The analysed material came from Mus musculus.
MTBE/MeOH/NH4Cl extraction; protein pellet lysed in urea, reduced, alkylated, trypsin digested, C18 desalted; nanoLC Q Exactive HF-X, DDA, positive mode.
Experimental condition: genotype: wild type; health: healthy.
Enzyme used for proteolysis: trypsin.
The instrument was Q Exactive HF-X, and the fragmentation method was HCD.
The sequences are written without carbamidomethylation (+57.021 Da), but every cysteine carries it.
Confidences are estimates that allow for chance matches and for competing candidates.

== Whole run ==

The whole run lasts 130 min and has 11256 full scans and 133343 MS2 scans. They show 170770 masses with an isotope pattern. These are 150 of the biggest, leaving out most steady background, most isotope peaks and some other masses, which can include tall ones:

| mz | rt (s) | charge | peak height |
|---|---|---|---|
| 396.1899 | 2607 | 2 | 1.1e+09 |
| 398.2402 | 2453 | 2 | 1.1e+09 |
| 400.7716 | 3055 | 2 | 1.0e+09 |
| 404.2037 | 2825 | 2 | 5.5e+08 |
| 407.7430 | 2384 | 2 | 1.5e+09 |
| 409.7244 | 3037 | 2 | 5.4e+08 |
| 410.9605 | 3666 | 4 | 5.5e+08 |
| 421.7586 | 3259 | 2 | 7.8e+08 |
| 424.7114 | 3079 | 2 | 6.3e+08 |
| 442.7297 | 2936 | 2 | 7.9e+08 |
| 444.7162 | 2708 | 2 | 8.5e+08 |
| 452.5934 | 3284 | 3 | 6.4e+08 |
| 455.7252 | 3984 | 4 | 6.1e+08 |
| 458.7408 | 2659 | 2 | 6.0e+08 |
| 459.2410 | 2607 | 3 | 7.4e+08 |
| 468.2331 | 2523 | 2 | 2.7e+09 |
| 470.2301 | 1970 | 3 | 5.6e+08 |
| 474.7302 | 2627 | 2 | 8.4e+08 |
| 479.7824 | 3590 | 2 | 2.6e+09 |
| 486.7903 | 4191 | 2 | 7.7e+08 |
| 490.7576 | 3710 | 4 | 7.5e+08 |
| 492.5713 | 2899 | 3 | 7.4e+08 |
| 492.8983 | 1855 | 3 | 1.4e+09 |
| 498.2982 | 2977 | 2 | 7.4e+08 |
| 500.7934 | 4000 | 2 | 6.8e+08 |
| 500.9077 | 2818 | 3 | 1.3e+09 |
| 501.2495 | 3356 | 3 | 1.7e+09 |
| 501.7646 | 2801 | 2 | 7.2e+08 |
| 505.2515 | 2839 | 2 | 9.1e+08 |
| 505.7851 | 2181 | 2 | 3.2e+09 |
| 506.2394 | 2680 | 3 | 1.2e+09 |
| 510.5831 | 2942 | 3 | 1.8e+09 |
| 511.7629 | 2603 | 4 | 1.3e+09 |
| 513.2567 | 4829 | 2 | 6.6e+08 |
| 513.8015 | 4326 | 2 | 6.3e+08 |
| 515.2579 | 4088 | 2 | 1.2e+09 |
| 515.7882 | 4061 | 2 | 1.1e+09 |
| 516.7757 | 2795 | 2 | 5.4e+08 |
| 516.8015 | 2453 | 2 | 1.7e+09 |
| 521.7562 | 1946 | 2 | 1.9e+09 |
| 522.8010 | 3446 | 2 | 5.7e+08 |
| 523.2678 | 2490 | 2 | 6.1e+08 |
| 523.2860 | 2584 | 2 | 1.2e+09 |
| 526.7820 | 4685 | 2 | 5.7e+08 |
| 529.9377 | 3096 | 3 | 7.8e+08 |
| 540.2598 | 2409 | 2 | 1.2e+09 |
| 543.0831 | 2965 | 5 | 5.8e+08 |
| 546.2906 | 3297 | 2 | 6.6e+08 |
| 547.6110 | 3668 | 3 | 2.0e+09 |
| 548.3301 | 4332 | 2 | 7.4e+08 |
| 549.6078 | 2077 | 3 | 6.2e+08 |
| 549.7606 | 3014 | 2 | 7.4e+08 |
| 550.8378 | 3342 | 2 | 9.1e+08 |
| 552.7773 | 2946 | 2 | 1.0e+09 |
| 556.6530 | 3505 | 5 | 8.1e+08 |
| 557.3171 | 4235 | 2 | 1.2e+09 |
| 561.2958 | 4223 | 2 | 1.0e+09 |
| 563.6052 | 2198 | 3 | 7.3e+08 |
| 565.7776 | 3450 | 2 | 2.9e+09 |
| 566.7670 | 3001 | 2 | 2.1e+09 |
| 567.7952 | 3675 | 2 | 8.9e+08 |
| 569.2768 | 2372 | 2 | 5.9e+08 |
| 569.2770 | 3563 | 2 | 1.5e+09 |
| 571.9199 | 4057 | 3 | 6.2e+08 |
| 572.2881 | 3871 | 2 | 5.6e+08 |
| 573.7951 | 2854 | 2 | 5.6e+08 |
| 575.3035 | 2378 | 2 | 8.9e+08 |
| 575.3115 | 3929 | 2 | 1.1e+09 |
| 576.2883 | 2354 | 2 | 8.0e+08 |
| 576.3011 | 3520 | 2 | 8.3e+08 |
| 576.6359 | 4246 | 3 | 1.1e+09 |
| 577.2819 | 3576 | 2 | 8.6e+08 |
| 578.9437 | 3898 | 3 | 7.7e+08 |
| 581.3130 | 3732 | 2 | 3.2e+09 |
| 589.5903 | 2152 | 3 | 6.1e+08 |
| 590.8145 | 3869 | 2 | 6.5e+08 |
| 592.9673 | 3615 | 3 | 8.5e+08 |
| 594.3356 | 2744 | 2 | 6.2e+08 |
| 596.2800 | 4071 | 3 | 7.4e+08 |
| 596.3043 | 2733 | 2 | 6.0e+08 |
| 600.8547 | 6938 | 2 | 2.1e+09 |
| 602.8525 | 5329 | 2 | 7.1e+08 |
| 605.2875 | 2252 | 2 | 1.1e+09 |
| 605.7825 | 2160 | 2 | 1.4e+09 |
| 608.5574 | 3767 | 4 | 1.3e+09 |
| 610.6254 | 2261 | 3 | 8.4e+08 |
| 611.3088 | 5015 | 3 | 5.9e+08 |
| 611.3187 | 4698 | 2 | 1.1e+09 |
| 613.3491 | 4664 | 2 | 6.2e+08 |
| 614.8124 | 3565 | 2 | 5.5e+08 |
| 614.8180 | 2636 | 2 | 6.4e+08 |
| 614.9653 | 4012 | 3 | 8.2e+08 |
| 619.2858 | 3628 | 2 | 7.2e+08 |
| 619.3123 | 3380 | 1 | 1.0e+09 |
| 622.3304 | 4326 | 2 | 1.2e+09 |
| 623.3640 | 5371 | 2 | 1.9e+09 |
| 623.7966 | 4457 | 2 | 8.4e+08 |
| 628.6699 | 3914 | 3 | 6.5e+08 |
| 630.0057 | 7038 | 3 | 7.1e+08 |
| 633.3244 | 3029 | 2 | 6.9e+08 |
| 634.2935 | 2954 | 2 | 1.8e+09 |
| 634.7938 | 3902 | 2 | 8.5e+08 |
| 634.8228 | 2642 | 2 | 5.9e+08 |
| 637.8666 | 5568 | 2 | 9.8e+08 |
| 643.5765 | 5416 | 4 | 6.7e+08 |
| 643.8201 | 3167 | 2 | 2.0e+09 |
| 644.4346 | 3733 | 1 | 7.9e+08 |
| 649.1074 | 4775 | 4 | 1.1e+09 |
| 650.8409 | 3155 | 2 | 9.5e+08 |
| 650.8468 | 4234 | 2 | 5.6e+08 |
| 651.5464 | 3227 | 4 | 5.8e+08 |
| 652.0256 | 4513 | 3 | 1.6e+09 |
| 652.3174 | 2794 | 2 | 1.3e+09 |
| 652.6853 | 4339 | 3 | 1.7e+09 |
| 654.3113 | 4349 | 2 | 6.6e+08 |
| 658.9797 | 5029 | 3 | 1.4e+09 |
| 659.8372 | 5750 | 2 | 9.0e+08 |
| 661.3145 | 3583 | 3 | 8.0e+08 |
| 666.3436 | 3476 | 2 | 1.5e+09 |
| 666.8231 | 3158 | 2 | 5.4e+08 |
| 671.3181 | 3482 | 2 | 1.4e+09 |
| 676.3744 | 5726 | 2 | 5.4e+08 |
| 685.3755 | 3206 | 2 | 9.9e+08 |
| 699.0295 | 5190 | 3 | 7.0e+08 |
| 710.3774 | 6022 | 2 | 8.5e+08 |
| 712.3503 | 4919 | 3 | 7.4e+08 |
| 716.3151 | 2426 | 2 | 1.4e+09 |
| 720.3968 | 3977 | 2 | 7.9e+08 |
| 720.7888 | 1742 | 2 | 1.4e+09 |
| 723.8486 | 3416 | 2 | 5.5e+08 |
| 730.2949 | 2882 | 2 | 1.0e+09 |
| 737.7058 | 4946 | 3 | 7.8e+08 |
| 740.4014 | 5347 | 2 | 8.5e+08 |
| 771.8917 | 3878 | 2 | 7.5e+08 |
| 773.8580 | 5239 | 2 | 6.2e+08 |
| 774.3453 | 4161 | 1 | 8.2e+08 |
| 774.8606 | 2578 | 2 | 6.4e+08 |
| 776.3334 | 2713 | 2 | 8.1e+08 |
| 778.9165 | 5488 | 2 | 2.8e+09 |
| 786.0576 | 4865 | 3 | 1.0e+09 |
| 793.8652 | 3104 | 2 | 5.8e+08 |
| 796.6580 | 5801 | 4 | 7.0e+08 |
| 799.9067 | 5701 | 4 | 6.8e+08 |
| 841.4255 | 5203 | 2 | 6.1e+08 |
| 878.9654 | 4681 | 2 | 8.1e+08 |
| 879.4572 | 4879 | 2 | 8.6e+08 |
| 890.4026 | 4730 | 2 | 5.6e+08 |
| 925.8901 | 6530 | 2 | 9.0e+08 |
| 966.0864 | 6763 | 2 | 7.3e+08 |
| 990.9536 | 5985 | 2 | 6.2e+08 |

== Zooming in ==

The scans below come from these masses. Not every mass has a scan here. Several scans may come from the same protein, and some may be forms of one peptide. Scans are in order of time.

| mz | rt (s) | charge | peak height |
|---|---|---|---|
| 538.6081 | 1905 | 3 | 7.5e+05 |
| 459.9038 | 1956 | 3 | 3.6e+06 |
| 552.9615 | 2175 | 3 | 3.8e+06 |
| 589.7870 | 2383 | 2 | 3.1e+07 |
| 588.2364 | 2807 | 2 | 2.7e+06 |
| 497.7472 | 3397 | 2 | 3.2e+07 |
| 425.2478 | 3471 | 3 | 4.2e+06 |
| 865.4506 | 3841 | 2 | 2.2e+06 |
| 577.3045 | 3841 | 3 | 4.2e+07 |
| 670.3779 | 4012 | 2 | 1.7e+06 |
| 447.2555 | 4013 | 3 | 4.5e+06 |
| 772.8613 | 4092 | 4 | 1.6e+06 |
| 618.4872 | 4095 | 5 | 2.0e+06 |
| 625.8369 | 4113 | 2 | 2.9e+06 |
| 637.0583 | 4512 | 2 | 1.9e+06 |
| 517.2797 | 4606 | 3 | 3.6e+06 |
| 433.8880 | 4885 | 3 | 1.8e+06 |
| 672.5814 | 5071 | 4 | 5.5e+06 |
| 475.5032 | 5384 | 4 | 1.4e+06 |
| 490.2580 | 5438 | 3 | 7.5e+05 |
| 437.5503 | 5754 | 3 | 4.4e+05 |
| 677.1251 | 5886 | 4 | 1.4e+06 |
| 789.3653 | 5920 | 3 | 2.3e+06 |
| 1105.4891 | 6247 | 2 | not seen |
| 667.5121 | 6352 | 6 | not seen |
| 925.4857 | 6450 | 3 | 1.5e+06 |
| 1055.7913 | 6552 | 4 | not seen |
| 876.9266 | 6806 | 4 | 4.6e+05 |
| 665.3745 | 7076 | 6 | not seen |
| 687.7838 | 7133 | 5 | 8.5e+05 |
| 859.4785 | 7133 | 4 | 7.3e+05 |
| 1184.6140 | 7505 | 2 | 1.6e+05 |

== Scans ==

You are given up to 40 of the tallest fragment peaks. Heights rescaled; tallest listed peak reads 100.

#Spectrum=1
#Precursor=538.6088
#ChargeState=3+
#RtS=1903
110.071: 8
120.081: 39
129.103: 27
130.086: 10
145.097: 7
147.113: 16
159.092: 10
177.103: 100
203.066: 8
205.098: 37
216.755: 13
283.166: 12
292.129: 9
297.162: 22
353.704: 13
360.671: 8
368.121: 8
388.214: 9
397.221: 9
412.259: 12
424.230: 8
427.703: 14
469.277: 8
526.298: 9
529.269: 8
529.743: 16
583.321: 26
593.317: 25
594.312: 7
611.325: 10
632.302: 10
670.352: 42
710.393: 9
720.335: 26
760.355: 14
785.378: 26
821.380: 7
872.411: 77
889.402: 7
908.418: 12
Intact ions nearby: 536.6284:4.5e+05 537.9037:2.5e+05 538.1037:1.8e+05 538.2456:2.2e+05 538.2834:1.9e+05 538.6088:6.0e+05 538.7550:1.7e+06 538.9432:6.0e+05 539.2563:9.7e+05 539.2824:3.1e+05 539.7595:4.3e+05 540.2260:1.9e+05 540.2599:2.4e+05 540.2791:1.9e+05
Assignment: LRDAHLSTPSQCTK - highly likely
Source protein: Calcium-activated potassium channel subunit alpha-1 (Kcnma1, Q08460)
Peak assignments: 129.103 is y1-H2O; 720.335 is y6; 593.317 is b5; 297.162 is b5 2+; 147.113 is y1; 353.704 is b6 2+; 908.418 is y8; 130.086 is y1-NH3; 397.221 is b7 2+; 388.214 is b7-H2O 2+; 360.671 is y6 2+; 110.071 is imm H; 821.380 is y7

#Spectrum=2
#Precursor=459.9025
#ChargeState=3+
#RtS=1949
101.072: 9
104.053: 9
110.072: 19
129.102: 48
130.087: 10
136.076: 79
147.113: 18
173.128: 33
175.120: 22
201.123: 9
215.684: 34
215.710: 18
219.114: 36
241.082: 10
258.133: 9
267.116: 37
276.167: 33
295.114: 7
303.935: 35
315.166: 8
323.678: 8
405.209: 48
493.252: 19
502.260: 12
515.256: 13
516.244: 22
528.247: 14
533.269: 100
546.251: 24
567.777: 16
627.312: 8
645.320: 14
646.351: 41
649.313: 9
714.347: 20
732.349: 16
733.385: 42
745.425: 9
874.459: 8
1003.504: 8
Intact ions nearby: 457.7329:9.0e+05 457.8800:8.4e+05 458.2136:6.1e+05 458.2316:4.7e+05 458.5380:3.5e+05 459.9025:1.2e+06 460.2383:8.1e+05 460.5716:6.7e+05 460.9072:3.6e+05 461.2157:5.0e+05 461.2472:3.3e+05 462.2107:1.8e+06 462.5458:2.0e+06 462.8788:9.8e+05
Assignment: AKDSGSVSLQETR - almost certain
Source protein: STE20-like serine/threonine-protein kinase (Slk, O54988)
Peak assignments: 533.269 is y4; 405.209 is y3; 733.385 is y6; 646.351 is y5; 276.167 is y2; 173.128 is internal SL-CO; 546.251 is b6; 175.120 is y1; 516.244 is y4-NH3; 714.347 is b8-H2O; 732.349 is b8; 645.320 is b7; 528.247 is b6-H2O; 515.256 is y4-H2O; 258.133 is y4-H2O 2+; 201.123 is internal SL; 101.072 is imm Q; 315.166 is b3; 627.312 is b7-H2O; 323.678 is y5 2+

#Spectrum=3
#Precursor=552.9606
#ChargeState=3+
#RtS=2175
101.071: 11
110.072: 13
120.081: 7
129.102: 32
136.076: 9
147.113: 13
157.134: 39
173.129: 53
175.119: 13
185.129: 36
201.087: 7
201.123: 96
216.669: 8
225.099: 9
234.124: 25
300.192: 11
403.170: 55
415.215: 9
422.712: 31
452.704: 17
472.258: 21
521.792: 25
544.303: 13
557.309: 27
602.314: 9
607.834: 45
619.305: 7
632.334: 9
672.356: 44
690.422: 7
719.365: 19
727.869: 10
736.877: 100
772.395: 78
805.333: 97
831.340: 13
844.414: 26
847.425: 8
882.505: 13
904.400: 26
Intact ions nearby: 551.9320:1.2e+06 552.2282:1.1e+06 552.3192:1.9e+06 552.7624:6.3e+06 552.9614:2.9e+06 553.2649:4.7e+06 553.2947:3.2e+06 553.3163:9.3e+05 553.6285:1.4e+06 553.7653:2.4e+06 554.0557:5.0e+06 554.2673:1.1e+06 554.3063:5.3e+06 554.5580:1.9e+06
Assignment: IAEETAVAQRPGGTTR - almost certain
Source protein: Golgin subfamily A member 1 (Golga1, Q9CW79)
Peak assignments: 736.877 is y14 2+; 772.395 is y15 2+; 607.834 is y12 2+; 672.356 is y13 2+; 157.134 is a2; 185.129 is b2; 557.309 is y11 2+; 521.792 is y10 2+; 472.258 is y9 2+; 175.119 is y1; 101.071 is imm Q; 727.869 is y14-H2O 2+; 201.087 is internal AE

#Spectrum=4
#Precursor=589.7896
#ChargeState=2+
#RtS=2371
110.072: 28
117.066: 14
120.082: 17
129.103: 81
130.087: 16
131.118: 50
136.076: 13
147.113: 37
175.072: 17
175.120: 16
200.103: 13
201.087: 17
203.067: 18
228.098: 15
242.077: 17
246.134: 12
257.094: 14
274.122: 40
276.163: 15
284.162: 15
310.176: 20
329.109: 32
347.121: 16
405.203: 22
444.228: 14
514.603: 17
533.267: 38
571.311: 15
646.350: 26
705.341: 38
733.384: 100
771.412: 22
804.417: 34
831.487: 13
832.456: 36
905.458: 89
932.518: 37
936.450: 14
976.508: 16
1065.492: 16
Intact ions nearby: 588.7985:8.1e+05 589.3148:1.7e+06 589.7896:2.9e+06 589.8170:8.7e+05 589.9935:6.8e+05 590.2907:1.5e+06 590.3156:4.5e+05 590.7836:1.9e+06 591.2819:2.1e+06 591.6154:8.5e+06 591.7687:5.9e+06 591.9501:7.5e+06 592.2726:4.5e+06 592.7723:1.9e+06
Relative to scan 2, this peptide measures about 199.12 Da lighter. Recurring here: scan 2's y1, y2, y3, y4, y5 and y6. Moved by the same mass: that scan's b6 to 347.121 (b4 here).
Assignment: DSGSVSLQETR - almost certain
Source protein: STE20-like serine/threonine-protein kinase (Slk, O54988)
Peak assignments: 733.384 is y6; 533.267 is y4; 832.456 is y7; 329.109 is b4-H2O; 646.350 is y5; 405.203 is y3; 203.067 is b2; 242.077 is b3-H2O; 175.072 is a2; 976.508 is y9; 347.121 is b4; 175.120 is y1; 276.163 is y2

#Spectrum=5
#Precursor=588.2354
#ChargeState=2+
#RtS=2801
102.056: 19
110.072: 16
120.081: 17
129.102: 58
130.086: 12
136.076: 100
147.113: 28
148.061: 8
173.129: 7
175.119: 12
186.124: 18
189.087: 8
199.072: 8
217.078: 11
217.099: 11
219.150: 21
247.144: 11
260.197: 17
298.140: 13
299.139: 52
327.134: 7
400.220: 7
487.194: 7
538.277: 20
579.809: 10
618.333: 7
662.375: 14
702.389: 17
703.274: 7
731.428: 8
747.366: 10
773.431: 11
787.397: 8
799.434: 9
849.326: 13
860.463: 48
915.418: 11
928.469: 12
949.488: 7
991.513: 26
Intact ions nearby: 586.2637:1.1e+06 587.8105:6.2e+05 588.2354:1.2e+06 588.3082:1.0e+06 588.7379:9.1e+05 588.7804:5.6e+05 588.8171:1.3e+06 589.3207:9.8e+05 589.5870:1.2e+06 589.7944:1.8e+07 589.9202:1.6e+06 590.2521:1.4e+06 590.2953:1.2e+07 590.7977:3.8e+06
Assignment: YYFSHDTNE - highly likely
Source protein: Ubiquitin-like modifier-activating enzyme 6 (Uba6, Q8C7R4)
Peak assignments: 136.076 is imm Y; 299.139 is a2; 102.056 is imm E; 120.081 is imm F; 110.072 is imm H; 849.326 is y7; 148.061 is y1; 327.134 is b2; 487.194 is internal FSHD

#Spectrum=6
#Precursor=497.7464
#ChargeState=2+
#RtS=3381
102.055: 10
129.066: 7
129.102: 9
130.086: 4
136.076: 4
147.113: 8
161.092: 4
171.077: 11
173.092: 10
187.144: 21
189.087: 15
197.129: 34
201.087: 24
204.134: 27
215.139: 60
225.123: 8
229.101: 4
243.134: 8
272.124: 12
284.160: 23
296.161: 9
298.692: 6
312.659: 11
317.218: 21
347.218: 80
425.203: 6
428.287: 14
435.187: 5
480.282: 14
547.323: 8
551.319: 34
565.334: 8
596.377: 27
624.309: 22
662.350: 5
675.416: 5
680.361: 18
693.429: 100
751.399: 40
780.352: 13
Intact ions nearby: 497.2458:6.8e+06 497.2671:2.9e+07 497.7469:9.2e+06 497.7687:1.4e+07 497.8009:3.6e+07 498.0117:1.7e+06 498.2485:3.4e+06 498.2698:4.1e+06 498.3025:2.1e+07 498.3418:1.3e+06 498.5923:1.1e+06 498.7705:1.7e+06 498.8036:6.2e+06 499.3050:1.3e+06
Assignment: TLEEEFAR - about even
Source protein: STE20-like serine/threonine-protein kinase (Slk, O54988), if the peptide is right
Peak assignments: 215.139 is b2; 197.129 is b2-H2O; 187.144 is a2; 780.352 is y6; 102.055 is imm E
Probably mixed in: EIAEAYLGK (2+), giving 147.113 is y1; 204.134 is y2; 243.134 is b2; 317.218 is y3; 480.282 is y4; 551.319 is y5; 680.361 is y6; 751.399 is y7

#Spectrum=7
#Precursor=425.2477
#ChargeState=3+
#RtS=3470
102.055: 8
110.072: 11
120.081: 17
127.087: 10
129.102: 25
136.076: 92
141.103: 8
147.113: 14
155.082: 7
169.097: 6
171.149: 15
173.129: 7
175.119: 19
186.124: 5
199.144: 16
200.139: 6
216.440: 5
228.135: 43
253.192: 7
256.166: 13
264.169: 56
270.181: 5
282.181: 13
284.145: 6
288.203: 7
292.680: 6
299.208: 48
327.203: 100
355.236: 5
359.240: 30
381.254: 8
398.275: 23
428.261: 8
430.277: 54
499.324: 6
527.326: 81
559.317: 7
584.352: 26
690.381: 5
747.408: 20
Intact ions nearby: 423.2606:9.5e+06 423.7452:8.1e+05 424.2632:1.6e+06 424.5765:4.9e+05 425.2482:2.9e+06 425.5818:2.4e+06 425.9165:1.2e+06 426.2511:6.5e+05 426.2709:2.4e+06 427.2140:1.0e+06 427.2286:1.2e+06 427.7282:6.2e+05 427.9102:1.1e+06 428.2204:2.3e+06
Assignment: KLGVEYGPAAIR - almost certain
Source protein: Arginase-2, mitochondrial (Arg2, O08691)
Peak assignments: 136.076 is imm Y; 264.169 is y5 2+; 430.277 is y4; 299.208 is b3; 359.240 is y3; 584.352 is y6; 398.275 is b4; 747.408 is b7; 175.119 is y1; 282.181 is b3-NH3; 256.166 is internal AAI; 127.087 is internal GP-CO; 141.103 is b3-H2O 2+; 381.254 is b4-NH3; 102.055 is imm E; 288.203 is y2; 155.082 is internal GP; 169.097 is internal PA; 292.680 is y6 2+; 690.381 is b6; 270.181 is internal LGV

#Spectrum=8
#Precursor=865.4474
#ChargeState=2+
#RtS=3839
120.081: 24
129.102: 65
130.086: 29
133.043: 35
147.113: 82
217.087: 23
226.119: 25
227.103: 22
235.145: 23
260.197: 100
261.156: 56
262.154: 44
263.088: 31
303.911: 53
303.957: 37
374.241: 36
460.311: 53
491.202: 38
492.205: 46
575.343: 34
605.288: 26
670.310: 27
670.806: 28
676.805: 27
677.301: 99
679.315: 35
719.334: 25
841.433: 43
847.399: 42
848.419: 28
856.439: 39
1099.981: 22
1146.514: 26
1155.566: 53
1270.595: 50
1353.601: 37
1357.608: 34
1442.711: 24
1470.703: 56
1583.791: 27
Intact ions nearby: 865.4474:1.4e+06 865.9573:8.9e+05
Assignment: IERELAEAQDDSILK - highly likely
Source protein: ATP synthase F(0) complex subunit e, mitochondrial (Atp5me, Q06185)
Peak assignments: 260.197 is y2; 147.113 is y1; 129.102 is y1-H2O; 1470.703 is b13; 460.311 is y4; 1155.566 is b10; 1270.595 is b11; 841.433 is b7; 856.439 is precursor-H2O 2+; 679.315 is b12 2+; 1357.608 is b12; 575.343 is y5; 130.086 is y1-NH3; 670.806 is b12-NH3 2+; 670.310 is b12-H2O 2+; 1583.791 is b14; 1442.711 is a13

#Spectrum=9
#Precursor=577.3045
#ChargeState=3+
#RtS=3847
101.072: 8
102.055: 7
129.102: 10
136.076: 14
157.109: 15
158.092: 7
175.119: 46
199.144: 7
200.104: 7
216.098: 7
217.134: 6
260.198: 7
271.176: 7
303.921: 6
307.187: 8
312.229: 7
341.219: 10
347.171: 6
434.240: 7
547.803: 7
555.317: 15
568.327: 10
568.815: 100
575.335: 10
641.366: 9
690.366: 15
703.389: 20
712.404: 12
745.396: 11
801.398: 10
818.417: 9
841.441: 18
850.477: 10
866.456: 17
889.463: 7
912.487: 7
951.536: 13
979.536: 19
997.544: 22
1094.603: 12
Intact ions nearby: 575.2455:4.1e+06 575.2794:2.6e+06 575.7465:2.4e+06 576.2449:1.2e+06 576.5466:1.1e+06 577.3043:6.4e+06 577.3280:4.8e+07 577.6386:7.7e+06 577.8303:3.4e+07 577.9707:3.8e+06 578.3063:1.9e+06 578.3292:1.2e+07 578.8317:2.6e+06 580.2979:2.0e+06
The same neutral mass as scan 8, at another charge and at about the same time. Recurring here: that scan's b7, y2 and y5.
Assignment: IERELAEAQDDSILK - almost certain
Source protein: ATP synthase F(0) complex subunit e, mitochondrial (Atp5me, Q06185)
Peak assignments: 841.441 is b7; 690.366 is y6; 712.404 is b6; 575.335 is y5; 129.102 is y1-H2O; 801.398 is y7-NH3; 818.417 is y7; 641.366 is b5; 101.072 is imm Q; 889.463 is y8; 260.198 is y2; 912.487 is b8; 102.055 is imm E

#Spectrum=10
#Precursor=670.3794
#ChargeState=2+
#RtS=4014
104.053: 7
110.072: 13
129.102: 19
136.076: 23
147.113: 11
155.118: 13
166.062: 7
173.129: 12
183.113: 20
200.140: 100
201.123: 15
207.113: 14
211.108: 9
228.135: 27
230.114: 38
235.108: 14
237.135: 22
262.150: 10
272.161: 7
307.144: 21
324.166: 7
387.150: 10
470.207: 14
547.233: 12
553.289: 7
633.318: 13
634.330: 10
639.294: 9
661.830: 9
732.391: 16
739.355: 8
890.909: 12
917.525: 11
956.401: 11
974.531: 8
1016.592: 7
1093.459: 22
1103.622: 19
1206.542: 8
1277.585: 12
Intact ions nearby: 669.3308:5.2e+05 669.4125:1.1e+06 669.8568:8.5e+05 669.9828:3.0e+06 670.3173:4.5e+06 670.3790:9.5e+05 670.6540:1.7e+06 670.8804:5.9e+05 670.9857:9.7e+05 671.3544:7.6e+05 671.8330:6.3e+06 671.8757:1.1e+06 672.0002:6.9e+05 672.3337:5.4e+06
Assignment: VHSVAIVGAPFSR - highly likely
Source protein: Arginase-2, mitochondrial (Arg2, O08691)
Peak assignments: 237.135 is b2; 1103.622 is y11; 110.072 is imm H; 917.525 is y9; 262.150 is y2; 634.330 is y6; 324.166 is b3; 1016.592 is y10

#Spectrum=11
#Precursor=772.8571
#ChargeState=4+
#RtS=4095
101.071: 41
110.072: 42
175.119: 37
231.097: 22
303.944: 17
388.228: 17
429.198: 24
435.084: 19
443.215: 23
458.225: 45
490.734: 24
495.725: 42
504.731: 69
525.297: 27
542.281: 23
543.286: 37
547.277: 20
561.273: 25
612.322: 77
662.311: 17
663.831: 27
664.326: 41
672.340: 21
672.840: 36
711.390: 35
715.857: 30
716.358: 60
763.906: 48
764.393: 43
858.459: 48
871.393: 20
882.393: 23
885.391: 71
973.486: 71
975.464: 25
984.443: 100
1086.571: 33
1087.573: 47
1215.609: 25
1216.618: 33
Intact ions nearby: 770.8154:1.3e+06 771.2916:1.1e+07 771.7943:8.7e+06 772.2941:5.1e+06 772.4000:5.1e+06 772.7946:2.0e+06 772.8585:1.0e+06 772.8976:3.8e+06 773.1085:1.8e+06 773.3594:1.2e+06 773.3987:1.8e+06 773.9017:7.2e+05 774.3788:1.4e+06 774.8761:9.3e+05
Assignment: EGGHIVYDHLPTPSSPHESENEECVRI - about even
Source protein: Arginase-2, mitochondrial (Arg2, O08691), if the peptide is right
Peak assignments: 984.443 is y17 2+; 885.391 is y15 2+; 504.731 is b9 2+; 110.072 is imm H; 495.725 is b9-H2O 2+; 561.273 is b10 2+; 871.393 is b8

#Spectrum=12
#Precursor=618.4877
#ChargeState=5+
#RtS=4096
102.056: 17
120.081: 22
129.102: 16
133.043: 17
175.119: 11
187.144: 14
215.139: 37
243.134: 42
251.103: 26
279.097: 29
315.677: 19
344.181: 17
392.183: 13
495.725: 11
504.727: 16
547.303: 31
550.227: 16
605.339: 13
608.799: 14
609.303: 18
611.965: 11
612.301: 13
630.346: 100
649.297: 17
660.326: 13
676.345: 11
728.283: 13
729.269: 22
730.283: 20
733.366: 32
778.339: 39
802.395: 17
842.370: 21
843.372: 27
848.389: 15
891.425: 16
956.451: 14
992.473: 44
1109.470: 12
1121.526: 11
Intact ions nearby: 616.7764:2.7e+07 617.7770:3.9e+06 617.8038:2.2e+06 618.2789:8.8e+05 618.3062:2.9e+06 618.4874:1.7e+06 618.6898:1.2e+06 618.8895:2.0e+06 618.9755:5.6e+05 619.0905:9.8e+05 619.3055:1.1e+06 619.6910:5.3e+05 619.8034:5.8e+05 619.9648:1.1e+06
Assignment: EGGHIVYDHLPTPSSPHESENEECVRI - about even
Source protein: Arginase-2, mitochondrial (Arg2, O08691), if the peptide is right
Peak assignments: 778.339 is y20 3+; 547.303 is y4; 133.043 is imm C(cam); 102.056 is a1; 504.727 is b9 2+; 660.326 is b12 2+; 495.725 is b9-H2O 2+; 1121.526 is b10; 676.345 is y5

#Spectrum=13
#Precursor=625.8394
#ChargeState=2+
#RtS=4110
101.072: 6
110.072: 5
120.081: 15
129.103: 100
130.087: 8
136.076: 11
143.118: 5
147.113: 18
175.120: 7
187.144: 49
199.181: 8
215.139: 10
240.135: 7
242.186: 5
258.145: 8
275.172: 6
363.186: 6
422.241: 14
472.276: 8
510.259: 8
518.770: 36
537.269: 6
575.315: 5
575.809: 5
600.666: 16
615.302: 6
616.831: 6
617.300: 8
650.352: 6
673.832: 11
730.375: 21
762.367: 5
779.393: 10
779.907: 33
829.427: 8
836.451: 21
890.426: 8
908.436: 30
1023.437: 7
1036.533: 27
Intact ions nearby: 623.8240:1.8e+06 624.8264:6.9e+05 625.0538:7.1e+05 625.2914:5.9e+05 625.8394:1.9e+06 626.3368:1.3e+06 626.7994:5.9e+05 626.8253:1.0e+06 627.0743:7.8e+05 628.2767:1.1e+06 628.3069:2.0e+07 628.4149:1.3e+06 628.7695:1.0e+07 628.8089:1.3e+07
Assignment: KTLEEEFARK - almost certain
Source protein: STE20-like serine/threonine-protein kinase (Slk, O54988)
Peak assignments: 129.103 is y1-H2O; 908.436 is y7; 730.375 is b6; 147.113 is y1; 120.081 is imm F; 779.393 is y6; 130.087 is y1-NH3; 890.426 is y7-H2O; 472.276 is b4; 650.352 is y5; 616.831 is precursor-H2O 2+; 762.367 is y6-NH3

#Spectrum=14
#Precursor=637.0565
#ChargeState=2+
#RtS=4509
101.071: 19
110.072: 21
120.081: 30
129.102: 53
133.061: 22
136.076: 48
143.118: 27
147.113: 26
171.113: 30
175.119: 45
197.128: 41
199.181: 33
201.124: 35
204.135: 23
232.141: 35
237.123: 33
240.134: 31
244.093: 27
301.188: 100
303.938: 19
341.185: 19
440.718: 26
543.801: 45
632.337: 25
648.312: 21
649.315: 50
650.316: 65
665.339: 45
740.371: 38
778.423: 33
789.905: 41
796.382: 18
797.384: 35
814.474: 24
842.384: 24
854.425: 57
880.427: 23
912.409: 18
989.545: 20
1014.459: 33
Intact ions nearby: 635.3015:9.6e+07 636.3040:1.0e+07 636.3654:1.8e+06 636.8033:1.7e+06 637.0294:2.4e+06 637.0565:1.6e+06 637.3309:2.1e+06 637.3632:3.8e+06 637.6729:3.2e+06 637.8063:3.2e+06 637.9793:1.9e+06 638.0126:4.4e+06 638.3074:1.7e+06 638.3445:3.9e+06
Assignment: unidentified

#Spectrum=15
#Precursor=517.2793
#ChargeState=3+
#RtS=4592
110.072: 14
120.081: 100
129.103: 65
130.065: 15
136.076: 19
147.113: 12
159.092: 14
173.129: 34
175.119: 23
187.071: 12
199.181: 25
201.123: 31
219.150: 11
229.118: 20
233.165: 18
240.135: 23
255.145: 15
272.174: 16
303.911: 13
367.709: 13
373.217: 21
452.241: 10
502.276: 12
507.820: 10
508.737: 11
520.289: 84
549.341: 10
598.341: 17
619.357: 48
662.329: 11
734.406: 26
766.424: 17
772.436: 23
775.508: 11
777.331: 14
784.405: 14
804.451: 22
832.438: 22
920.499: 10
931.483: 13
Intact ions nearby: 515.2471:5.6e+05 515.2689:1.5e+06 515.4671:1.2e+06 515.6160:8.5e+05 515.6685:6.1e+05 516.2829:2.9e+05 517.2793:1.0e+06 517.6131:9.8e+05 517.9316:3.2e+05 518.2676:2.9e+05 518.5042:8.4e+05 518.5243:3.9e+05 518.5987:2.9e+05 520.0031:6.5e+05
Assignment: LLKDCPGFVFTPR - almost certain
Source protein: Guanylate cyclase soluble subunit alpha-1 (Gucy1a1, Q9ERL9)
Peak assignments: 120.081 is imm F; 520.289 is y4; 619.357 is y5; 199.181 is a2; 175.119 is y1; 373.217 is y3; 766.424 is y6; 272.174 is y2; 255.145 is y2-NH3; 784.405 is b7; 931.483 is b8; 502.276 is y4-H2O; 662.329 is y11 2+; 920.499 is y8; 452.241 is y8-NH3 2+

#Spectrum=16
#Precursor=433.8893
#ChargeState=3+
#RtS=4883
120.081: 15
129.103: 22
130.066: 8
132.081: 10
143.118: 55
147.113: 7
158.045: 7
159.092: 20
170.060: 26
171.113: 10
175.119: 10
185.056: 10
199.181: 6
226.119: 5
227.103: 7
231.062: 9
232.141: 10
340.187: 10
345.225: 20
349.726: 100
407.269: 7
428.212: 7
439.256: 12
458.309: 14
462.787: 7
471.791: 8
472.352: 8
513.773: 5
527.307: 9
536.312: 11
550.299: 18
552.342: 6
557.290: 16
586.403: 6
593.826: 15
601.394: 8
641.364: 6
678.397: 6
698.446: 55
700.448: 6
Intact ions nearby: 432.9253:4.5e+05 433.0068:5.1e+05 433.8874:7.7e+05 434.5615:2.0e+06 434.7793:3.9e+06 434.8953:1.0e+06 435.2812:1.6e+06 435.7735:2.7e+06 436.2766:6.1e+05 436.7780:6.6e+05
Assignment: WSSNFKDFLR - almost certain
Source protein: STE20-like serine/threonine-protein kinase (Slk, O54988)
Peak assignments: 159.092 is imm W; 550.299 is y4; 557.290 is y9 2+; 120.081 is imm F; 175.119 is y1; 428.212 is precursor-NH3 3+; 678.397 is y5; 513.773 is y8 2+

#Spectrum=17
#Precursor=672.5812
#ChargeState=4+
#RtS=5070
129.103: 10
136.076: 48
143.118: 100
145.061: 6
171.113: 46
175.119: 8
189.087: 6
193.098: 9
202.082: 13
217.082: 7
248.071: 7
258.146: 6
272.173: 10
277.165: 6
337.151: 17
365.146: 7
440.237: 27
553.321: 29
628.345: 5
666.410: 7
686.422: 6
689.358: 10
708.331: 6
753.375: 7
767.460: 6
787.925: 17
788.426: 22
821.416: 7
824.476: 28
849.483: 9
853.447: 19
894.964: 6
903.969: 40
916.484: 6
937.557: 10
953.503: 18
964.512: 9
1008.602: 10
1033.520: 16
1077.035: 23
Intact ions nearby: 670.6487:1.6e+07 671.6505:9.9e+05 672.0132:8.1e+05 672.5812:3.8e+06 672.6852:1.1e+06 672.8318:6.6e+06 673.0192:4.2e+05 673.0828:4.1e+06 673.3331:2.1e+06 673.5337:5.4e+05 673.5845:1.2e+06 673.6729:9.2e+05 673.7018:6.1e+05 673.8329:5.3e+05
Assignment: AVSGGYSCVTMGGDHSLAIGTIIGHAR - almost certain
Source protein: Arginase-2, mitochondrial (Arg2, O08691)
Peak assignments: 143.118 is a2; 136.076 is imm Y; 171.113 is b2; 903.969 is y18 2+; 553.321 is y5; 824.476 is y8; 440.237 is y4; 1077.035 is y21 2+; 788.426 is y16 2+ isotope; 853.447 is y17 2+; 953.503 is y19 2+; 787.925 is y16 2+; 1033.520 is y20 2+; 202.082 is internal SGG; 937.557 is y9; 1008.602 is y10; 175.119 is y1; 365.146 is internal SGGY; 666.410 is y6; 248.071 is internal SC; 767.460 is y7; 894.964 is y18-H2O 2+; 258.146 is b3; 277.165 is y5 2+; 145.061 is internal SG

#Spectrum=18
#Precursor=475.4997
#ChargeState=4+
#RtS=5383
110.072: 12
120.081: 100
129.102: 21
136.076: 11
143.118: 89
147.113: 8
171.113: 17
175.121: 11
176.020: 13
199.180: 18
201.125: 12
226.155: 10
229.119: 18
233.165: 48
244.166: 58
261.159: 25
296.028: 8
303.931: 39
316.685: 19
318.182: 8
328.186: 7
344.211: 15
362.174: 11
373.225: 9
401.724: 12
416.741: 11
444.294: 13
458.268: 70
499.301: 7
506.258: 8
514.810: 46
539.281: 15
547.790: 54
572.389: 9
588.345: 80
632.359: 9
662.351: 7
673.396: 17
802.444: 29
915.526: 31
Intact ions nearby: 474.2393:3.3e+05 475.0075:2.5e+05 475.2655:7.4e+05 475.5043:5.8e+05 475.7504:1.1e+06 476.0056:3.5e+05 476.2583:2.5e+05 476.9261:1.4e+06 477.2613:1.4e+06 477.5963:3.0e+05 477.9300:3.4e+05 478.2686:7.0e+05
Assignment: QRPIHLSFDIDAFDPK - highly likely
Source protein: Arginase-2, mitochondrial (Arg2, O08691)
Peak assignments: 120.081 is imm F; 244.166 is y2; 547.790 is b9 2+; 129.102 is y1-H2O; 316.685 is b5 2+; 539.281 is b9-NH3 2+; 110.072 is imm H; 416.741 is b7 2+; 226.155 is y2-H2O; 373.225 is b6 2+; 632.359 is b5; 147.113 is y1; 506.258 is y4

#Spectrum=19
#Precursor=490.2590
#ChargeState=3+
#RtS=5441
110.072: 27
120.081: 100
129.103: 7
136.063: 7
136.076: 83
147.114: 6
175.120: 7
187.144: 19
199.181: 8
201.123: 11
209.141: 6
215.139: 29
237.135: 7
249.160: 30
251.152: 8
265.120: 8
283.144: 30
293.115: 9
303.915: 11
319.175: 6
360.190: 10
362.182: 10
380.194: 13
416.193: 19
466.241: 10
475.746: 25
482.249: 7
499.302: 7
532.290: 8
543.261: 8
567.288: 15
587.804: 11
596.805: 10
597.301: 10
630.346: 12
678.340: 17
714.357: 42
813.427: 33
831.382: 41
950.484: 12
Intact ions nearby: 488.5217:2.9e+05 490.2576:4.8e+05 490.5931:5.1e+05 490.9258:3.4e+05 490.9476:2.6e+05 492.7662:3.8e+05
Assignment: LYELHVFTFGSR - almost certain
Source protein: RNA polymerase II subunit A C-terminal domain phosphatase (Ctdp1, Q7TSG2)
Peak assignments: 120.081 is imm F; 136.076 is imm Y; 714.357 is y6; 813.427 is y7; 249.160 is a2; 110.072 is imm H; 475.746 is y8 2+; 678.340 is y11 2+; 567.288 is y5; 380.194 is internal ELH; 950.484 is y8; 587.804 is y10-H2O 2+; 466.241 is y4; 597.301 is y10 2+ isotope; 362.182 is internal ELH-H2O; 596.805 is y10 2+; 293.115 is internal YE; 251.152 is internal LH; 532.290 is y9 2+; 265.120 is internal YE-CO; 175.120 is y1; 237.135 is internal HV; 319.175 is y3; 209.141 is internal HV-CO

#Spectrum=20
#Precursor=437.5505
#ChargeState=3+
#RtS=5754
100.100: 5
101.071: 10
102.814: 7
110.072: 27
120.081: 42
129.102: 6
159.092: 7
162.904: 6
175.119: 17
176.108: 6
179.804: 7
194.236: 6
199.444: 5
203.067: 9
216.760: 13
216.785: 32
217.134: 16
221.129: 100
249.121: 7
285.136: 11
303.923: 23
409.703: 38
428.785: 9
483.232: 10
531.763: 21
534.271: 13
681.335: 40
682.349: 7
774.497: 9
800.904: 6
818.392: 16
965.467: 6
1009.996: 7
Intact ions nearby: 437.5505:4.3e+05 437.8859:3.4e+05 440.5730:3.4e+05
Assignment: TFPFHFMLDR - almost certain
Source protein: Guanylate cyclase soluble subunit alpha-1 (Gucy1a1, Q9ERL9)
Peak assignments: 221.129 is a2; 120.081 is imm F; 681.335 is y5; 409.703 is y6 2+; 110.072 is imm H; 531.763 is y8 2+; 175.119 is y1; 818.392 is y6; 534.271 is y4; 285.136 is internal FH; 483.232 is y7 2+; 249.121 is b2; 965.467 is y7

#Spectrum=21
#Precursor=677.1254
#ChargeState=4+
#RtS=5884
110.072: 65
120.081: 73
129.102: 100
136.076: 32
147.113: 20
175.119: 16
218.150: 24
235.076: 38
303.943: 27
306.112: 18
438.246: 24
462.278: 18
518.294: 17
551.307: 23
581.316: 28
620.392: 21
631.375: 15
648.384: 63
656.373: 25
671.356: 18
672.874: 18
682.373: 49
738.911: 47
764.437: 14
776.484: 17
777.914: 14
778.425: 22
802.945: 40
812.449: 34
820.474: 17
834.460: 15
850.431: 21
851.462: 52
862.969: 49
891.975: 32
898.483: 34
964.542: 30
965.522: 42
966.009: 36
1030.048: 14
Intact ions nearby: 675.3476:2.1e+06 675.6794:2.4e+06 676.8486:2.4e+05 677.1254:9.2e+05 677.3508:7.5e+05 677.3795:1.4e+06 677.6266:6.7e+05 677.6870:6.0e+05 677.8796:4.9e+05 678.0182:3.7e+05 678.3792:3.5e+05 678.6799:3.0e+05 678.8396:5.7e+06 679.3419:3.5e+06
Assignment: RPPSPIKFDLNEPLHLSFLQSAAK - almost certain
Source protein: Ubiquitin-like modifier-activating enzyme 6 (Uba6, Q8C7R4)
Peak assignments: 129.102 is y1-H2O; 120.081 is imm F; 110.072 is imm H; 648.384 is b6; 851.462 is y8; 862.969 is b15-NH3 2+; 802.945 is b14 2+; 891.975 is y16 2+; 964.542 is y9; 581.316 is b15 3+; 656.373 is y12 2+; 438.246 is b4; 218.150 is y2; 551.307 is y10 2+; 620.392 is a6; 147.113 is y1; 672.874 is precursor-NH3 4+; 462.278 is b8 2+; 776.484 is b7; 834.460 is y15 2+; 777.914 is y14 2+; 764.437 is y7

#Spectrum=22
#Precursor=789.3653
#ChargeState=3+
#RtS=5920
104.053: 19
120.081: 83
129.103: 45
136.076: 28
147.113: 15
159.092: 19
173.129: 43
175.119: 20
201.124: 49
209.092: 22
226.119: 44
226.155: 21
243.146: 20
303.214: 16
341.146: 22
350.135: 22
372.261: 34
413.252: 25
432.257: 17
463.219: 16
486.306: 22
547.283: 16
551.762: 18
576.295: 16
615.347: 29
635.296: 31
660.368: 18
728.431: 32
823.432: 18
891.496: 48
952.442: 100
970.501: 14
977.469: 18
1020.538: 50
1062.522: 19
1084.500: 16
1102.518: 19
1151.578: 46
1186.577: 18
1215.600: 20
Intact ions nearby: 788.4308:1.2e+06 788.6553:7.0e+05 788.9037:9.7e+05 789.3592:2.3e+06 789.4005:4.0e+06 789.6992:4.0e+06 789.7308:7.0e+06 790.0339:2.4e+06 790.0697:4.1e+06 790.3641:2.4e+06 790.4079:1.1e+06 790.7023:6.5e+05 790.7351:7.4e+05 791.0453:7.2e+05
Assignment: ISFDPQDTFESEFYLDEKR - almost certain
Source protein: Serine (or cysteine) peptidase inhibitor, clade A, member 3K (Serpina3k, A0A0R4J0I1) (or a close relative)
Peak assignments: 952.442 is y15 2+; 120.081 is imm F; 201.124 is b2; 173.129 is a2; 136.076 is imm Y; 341.146 is internal DPQ; 350.135 is internal SFD; 175.119 is y1; 823.432 is y6; 1186.577 is y9; 660.368 is y5; 432.257 is y3; 547.283 is y4; 463.219 is b4; 303.214 is y2; 970.501 is y7
Probably mixed in: NKGITWGEDTLMEYLENPKK (3+), giving 147.113 is y1; 243.146 is b2; 372.261 is y3; 413.252 is b4; 486.306 is y4; 615.347 is y5; 728.431 is y6; 891.496 is y7; 1020.538 is y8; 1102.518 is b10; 1151.578 is y9; 1215.600 is b11

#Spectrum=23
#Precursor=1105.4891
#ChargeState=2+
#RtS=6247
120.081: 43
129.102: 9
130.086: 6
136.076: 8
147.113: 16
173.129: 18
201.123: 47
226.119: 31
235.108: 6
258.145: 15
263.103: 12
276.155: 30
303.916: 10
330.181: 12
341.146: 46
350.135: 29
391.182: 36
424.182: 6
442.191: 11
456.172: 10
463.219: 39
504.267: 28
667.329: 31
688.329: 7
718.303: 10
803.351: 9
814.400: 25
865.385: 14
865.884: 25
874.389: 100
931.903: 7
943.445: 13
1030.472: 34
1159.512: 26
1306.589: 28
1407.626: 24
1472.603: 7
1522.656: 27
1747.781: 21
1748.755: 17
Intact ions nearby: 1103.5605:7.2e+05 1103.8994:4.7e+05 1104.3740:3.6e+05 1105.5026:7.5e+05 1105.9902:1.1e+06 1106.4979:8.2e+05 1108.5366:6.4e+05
Relative to scan 22, this peptide measures about 156.11 Da lighter. Recurring here: that scan's b2 and b4. Shifted by that mass: scan 22's y4 to 391.182 (y3 here), y5 to 504.267 (y4 here), y6 to 667.329 (y5 here), y7 to 814.400 (y6 here), y9 to 1030.472 (y8 here).
Assignment: ISFDPQDTFESEFYLDEK - highly likely
Source protein: Serine (or cysteine) peptidase inhibitor, clade A, member 3K (Serpina3k, A0A0R4J0I1) (or a close relative)
Peak assignments: 874.389 is y14 2+; 201.123 is b2; 341.146 is internal DPQ; 120.081 is imm F; 463.219 is b4; 391.182 is y3; 1030.472 is y8; 226.119 is internal PQ; 667.329 is y5; 276.155 is y2; 350.135 is internal SFD; 1306.589 is y10; 504.267 is y4; 1522.656 is y12; 1159.512 is y9; 865.884 is y14-H2O 2+ isotope; 814.400 is y6; 1407.626 is y11; 1747.781 is y14; 173.129 is a2; 147.113 is y1; 258.145 is y2-H2O; 865.385 is y14-H2O 2+; 943.445 is y7; 330.181 is b3-H2O; 263.103 is internal FD; 442.191 is internal PQDT; 456.172 is internal DPQD; 718.303 is internal PQDTFE; 129.102 is y1-H2O; 803.351 is b7; 136.076 is imm Y; 931.903 is y15 2+; 688.329 is b6; 235.108 is internal SF; 130.086 is y1-NH3

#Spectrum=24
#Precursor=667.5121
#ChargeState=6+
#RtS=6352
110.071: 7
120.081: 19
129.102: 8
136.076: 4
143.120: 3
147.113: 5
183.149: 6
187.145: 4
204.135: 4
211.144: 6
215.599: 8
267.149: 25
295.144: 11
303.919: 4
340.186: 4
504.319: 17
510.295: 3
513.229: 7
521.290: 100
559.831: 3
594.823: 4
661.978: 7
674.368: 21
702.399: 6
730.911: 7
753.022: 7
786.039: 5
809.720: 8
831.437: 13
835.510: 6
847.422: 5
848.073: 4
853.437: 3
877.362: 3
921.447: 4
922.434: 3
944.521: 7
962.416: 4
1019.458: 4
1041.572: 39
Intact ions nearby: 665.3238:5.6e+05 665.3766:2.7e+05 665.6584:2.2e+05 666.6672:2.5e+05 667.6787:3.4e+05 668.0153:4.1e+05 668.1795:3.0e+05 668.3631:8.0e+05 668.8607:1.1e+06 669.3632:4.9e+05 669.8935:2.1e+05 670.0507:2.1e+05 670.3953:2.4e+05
Assignment: TIKHELLPSVNDIIAVGPTHFYATNDHYFSDPFLK - highly likely
Source protein: Serum paraoxonase/arylesterase 2 (Pon2, Q62086)
Peak assignments: 674.368 is b12 2+; 120.081 is imm F; 504.319 is y4; 809.720 is y21 3+; 129.102 is y1-H2O; 730.911 is b13 2+; 753.022 is y19 3+; 110.071 is imm H; 513.229 is internal PSVND; 835.510 is b7; 786.039 is y20 3+; 847.422 is y22 3+; 147.113 is y1; 204.135 is y3 2+; 136.076 is imm Y; 187.145 is a2; 853.437 is y7; 510.295 is b9 2+; 559.831 is b10 2+
Probably mixed in: FFPLEAWQIGK (2+), giving 295.144 is b2; 702.399 is y6; 831.437 is y7; 944.521 is y8; 1041.572 is y9

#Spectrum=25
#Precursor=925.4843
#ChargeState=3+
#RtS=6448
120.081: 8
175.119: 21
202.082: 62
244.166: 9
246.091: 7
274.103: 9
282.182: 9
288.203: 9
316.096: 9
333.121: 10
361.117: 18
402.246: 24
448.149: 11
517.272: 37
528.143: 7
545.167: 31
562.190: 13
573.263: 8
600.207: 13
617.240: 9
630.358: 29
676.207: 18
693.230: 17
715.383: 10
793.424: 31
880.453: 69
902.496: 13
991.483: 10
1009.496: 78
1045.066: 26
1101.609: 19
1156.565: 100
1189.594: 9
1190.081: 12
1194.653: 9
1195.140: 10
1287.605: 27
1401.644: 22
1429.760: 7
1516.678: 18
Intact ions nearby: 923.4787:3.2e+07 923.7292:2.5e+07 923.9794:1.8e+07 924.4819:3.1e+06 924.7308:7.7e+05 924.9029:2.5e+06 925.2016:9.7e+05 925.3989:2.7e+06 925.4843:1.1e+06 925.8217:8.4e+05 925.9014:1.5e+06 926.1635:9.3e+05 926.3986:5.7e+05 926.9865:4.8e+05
Assignment: LPALYLARPENAGACCLGLLDELSR as its M+2 isotope - about even; else GTDLWLGVDALGLNIYEKDDKLTPK - less likely
Source protein: Transmembrane protein 102 (Tmem102, Q3UPR7), if the peptide is right
Peak assignments (first sequence): 175.119 is y1; 902.496 is y8; 282.182 is b3; 1189.594 is y21 2+

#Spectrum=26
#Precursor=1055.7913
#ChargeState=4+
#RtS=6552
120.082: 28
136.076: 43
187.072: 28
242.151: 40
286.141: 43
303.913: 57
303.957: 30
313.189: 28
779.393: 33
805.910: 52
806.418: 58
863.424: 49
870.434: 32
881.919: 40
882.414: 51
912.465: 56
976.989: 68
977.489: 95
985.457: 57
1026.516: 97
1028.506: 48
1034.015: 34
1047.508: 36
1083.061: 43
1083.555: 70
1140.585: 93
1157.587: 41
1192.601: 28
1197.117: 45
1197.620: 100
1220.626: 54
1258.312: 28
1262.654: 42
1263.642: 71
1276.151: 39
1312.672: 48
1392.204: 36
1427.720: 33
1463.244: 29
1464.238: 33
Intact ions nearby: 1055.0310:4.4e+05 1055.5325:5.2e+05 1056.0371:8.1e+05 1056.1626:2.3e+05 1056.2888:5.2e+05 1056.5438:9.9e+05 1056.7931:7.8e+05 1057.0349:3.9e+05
Assignment: EGVYITEEIHNTGLLSALDLVEVNPHLATSEEEAKATAR - highly likely
Source protein: Arginase-2, mitochondrial (Arg2, O08691)
Peak assignments: 1197.620 is y22 2+ isotope; 1026.516 is y19 2+; 977.489 is y18 2+ isotope; 1140.585 is y21 2+; 1263.642 is y12; 1083.555 is y20 2+ isotope; 976.989 is y18 2+; 806.418 is y15 2+ isotope; 912.465 is y17 2+; 805.910 is y15 2+; 1028.506 is b19 2+; 1197.117 is y22 2+; 286.141 is b3; 136.076 is imm Y; 1083.061 is y20 2+; 1276.151 is y24 2+; 870.434 is b16-NH3 2+; 1192.601 is y11; 187.072 is b2

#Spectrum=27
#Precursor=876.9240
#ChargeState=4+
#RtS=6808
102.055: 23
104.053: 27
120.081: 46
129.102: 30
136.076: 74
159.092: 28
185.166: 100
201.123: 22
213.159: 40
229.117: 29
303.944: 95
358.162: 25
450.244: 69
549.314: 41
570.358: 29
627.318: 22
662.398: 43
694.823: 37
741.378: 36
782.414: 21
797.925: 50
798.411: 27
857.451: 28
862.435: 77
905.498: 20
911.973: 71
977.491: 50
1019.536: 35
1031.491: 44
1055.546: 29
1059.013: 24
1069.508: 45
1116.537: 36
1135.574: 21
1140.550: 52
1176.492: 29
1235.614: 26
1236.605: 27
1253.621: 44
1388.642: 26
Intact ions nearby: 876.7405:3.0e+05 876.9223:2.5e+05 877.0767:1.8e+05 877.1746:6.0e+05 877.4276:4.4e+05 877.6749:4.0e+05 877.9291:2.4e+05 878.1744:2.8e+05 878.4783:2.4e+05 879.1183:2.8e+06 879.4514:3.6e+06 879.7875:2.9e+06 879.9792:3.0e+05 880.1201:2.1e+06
Assignment: VIDTKSEEELEDYMVEIDILASCDHPNIVK - highly likely
Source protein: STE20-like serine/threonine-protein kinase (Slk, O54988)
Peak assignments: 185.166 is a2; 862.435 is y15 2+; 136.076 is imm Y; 911.973 is y16 2+; 1140.550 is y10; 797.925 is y14 2+; 977.491 is y17 2+; 1069.508 is y9; 1253.621 is y11; 1031.491 is b9; 213.159 is b2; 694.823 is b12 2+; 1116.537 is y19 2+; 741.378 is y13 2+; 129.102 is y1-H2O; 229.117 is internal ID; 570.358 is y5; 1236.605 is y11-NH3; 104.053 is imm M; 1388.642 is b12; 1235.614 is y11-H2O; 358.162 is internal LED; 1059.013 is y18 2+; 102.055 is imm E; 201.123 is internal ID-CO; 627.318 is y11 2+
Probably mixed in: ERPLDVFCDMETDGGGWLVFQR (3+), giving 450.244 is y3; 549.314 is y4; 662.398 is y5; 857.451 is b7; 905.498 is y7; 1019.536 is y9

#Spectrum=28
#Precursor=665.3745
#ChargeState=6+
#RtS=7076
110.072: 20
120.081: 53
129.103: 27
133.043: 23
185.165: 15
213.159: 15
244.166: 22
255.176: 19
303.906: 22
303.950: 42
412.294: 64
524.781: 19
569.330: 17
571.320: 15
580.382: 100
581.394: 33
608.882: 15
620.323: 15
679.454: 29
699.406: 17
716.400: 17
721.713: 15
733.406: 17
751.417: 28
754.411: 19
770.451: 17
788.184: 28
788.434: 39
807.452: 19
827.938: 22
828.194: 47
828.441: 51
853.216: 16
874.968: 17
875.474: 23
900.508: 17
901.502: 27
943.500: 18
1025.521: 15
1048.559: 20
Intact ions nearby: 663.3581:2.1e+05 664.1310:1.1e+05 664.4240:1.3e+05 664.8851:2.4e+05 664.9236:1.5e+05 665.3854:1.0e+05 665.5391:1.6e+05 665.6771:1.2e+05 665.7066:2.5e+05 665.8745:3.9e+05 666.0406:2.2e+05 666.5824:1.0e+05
Assignment: KAVLPAVCFNRPFLIVIYHTSAQSILFMAKVNNPK - highly likely
Source protein: Serine (or cysteine) peptidase inhibitor, clade A, member 3K (Serpina3k, A0A0R4J0I1)
Peak assignments: 580.382 is b6; 412.294 is b4; 120.081 is imm F; 679.454 is b7; 129.103 is y1-H2O; 901.502 is y8; 875.474 is y16 2+ isotope; 133.043 is imm C(cam); 244.166 is y2; 110.072 is imm H; 1048.559 is y9; 524.781 is y9 2+; 754.411 is y20 3+; 807.452 is b14 2+; 255.176 is b5 2+; 943.500 is y17 2+; 770.451 is y7; 874.968 is y16 2+; 699.406 is y6; 571.320 is y5; 185.165 is internal VL-CO; 213.159 is internal VL

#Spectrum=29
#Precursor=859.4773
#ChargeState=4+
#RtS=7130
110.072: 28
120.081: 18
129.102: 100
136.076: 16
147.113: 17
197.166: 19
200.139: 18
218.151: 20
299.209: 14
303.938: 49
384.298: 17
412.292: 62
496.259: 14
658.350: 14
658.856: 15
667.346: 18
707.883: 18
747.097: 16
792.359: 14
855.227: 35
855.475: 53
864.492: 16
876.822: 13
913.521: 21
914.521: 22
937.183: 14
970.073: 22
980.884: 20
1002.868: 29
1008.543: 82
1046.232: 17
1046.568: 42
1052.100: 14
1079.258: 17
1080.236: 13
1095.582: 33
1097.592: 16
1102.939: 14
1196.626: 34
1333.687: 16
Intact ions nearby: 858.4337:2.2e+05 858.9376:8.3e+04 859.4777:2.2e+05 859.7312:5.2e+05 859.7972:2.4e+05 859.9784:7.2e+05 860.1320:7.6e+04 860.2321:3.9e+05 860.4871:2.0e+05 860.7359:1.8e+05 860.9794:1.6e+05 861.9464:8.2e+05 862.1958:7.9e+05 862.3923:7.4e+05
Assignment: KAVLPAVCFNRPFLIVIYHTSAQSILFMAK - highly likely
Source protein: Serine (or cysteine) peptidase inhibitor, clade A, member 3K (Serpina3k, A0A0R4J0I1)
Peak assignments: 129.102 is y1-H2O; 1008.543 is y9; 412.292 is b4; 855.475 is b15-NH3 2+; 1046.568 is y27 3+ isotope; 855.227 is precursor-NH3 4+; 1196.626 is y11; 1095.582 is y10; 110.072 is imm H; 970.073 is b17 2+; 913.521 is b16 2+; 218.151 is y2; 200.139 is b2; 667.346 is y12 2+; 120.081 is imm F; 147.113 is y1; 1079.258 is y28 3+; 1046.232 is y27 3+; 384.298 is a4; 747.097 is b19 3+; 1333.687 is y12; 136.076 is imm Y; 658.856 is y12-H2O 2+ isotope; 658.350 is y12-H2O 2+; 496.259 is y4; 1102.939 is y29 3+; 299.209 is b3

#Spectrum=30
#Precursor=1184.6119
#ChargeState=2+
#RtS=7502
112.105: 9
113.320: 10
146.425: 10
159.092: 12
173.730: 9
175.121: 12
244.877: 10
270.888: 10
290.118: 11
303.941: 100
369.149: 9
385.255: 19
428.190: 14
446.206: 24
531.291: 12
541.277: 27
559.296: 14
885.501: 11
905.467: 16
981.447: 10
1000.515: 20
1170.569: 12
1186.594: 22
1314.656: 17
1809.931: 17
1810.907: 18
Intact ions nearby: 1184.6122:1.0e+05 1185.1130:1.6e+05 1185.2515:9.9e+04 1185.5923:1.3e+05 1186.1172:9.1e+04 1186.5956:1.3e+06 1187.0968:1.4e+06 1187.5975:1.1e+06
Assignment: TTWGLPIDAVQWDICNLPLR - highly likely
Source protein: tRNA (guanine(6)-N(2))-methyltransferase THUMP3 (Thumpd3, P97770)
Peak assignments: 541.277 is b5-H2O; 446.206 is b4; 1186.594 is y9; 1000.515 is y8; 385.255 is y3; 1809.931 is y15; 1314.656 is y10; 905.467 is y15 2+; 428.190 is b4-H2O; 559.296 is b5; 175.121 is y1; 531.291 is a5; 159.092 is imm W; 885.501 is y7

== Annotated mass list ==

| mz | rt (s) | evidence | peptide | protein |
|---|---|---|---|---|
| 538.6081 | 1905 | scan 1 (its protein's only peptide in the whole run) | LRDAHLSTPSQCTK | Kcnma1 (rests on one peptide) |
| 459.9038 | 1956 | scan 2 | AKDSGSVSLQETR | Slk |
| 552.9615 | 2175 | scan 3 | IAEETAVAQRPGGTTR | Golga1 |
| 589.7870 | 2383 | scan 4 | DSGSVSLQETR | Slk |
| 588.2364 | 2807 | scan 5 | YYFSHDTNE | Uba6 |
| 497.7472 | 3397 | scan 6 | TLEEEFAR (uncertain) | Slk, if the peptide is right |
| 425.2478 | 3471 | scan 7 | KLGVEYGPAAIR | Arg2 |
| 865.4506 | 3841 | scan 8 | IERELAEAQDDSILK | Atp5me |
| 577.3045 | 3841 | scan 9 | IERELAEAQDDSILK | Atp5me |
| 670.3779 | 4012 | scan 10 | VHSVAIVGAPFSR | Arg2 |
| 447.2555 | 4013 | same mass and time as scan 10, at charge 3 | VHSVAIVGAPFSR | Arg2 |
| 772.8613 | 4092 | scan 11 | EGGHIVYDHLPTPSSPHESENEECVRI (uncertain) | Arg2, if the peptide is right |
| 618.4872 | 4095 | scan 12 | EGGHIVYDHLPTPSSPHESENEECVRI (uncertain) | Arg2, if the peptide is right |
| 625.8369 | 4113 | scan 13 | KTLEEEFARK | Slk |
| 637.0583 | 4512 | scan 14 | unlabelled | - |
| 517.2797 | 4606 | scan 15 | LLKDCPGFVFTPR | Gucy1a1 |
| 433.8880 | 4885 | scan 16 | WSSNFKDFLR | Slk |
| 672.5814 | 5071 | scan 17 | AVSGGYSCVTMGGDHSLAIGTIIGHAR | Arg2 |
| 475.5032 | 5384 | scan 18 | QRPIHLSFDIDAFDPK | Arg2 |
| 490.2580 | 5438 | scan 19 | LYELHVFTFGSR | Ctdp1 |
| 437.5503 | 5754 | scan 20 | TFPFHFMLDR | Gucy1a1 |
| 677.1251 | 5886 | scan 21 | RPPSPIKFDLNEPLHLSFLQSAAK | Uba6 |
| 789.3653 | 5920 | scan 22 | ISFDPQDTFESEFYLDEKR | Serpina3k (or a close relative) |
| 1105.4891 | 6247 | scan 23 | ISFDPQDTFESEFYLDEK | Serpina3k (or a close relative) |
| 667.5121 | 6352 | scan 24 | TIKHELLPSVNDIIAVGPTHFYATNDHYFSDPFLK | Pon2 |
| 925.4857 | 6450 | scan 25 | LPALYLARPENAGACCLGLLDELSR as its M+2 isotope (uncertain) | Tmem102, if the peptide is right |
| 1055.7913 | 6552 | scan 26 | EGVYITEEIHNTGLLSALDLVEVNPHLATSEEEAKATAR | Arg2 |
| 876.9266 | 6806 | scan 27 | VIDTKSEEELEDYMVEIDILASCDHPNIVK | Slk |
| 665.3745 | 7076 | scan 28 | KAVLPAVCFNRPFLIVIYHTSAQSILFMAKVNNPK | Serpina3k |
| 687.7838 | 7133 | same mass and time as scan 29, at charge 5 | KAVLPAVCFNRPFLIVIYHTSAQSILFMAK | Serpina3k |
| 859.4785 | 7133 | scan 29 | KAVLPAVCFNRPFLIVIYHTSAQSILFMAK | Serpina3k |
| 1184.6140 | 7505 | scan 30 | TTWGLPIDAVQWDICNLPLR | Thumpd3 |

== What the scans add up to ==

- Scans 2, 4, 13, 16 and 27: 5 peptides of STE20-like serine/threonine-protein kinase (Slk, O54988). These scans cover residues 64-93, 261-270, 772-784 and 1185-1194 of its 1233 residues. Scan 6 may belong here too.
- Scans 5 and 21: 2 peptides of Ubiquitin-like modifier-activating enzyme 6 (Uba6, Q8C7R4). These scans cover residues 740-763 and 1045-1053 of its 1053 residues.
- Scans 7, 10, 17, 18 and 26: 5 peptides of Arginase-2, mitochondrial (Arg2, O08691). These scans cover residues 23-35, 39-50, 106-132, 243-258 and 275-313 of its 354 residues. Scans 11 and 12 may belong here too.
- Scans 15 and 20: 2 peptides of Guanylate cyclase soluble subunit alpha-1 (Gucy1a1, Q9ERL9). These scans cover residues 285-294 and 625-637 of its 691 residues.
- Scans 22, 23, 28 and 29: 4 peptides of Serine (or cysteine) peptidase inhibitor, clade A, member 3K (Serpina3k, A0A0R4J0I1). These scans cover residues 218-236 and 384-418 of its 418 residues. 2 of the peptides could also come from a close relative.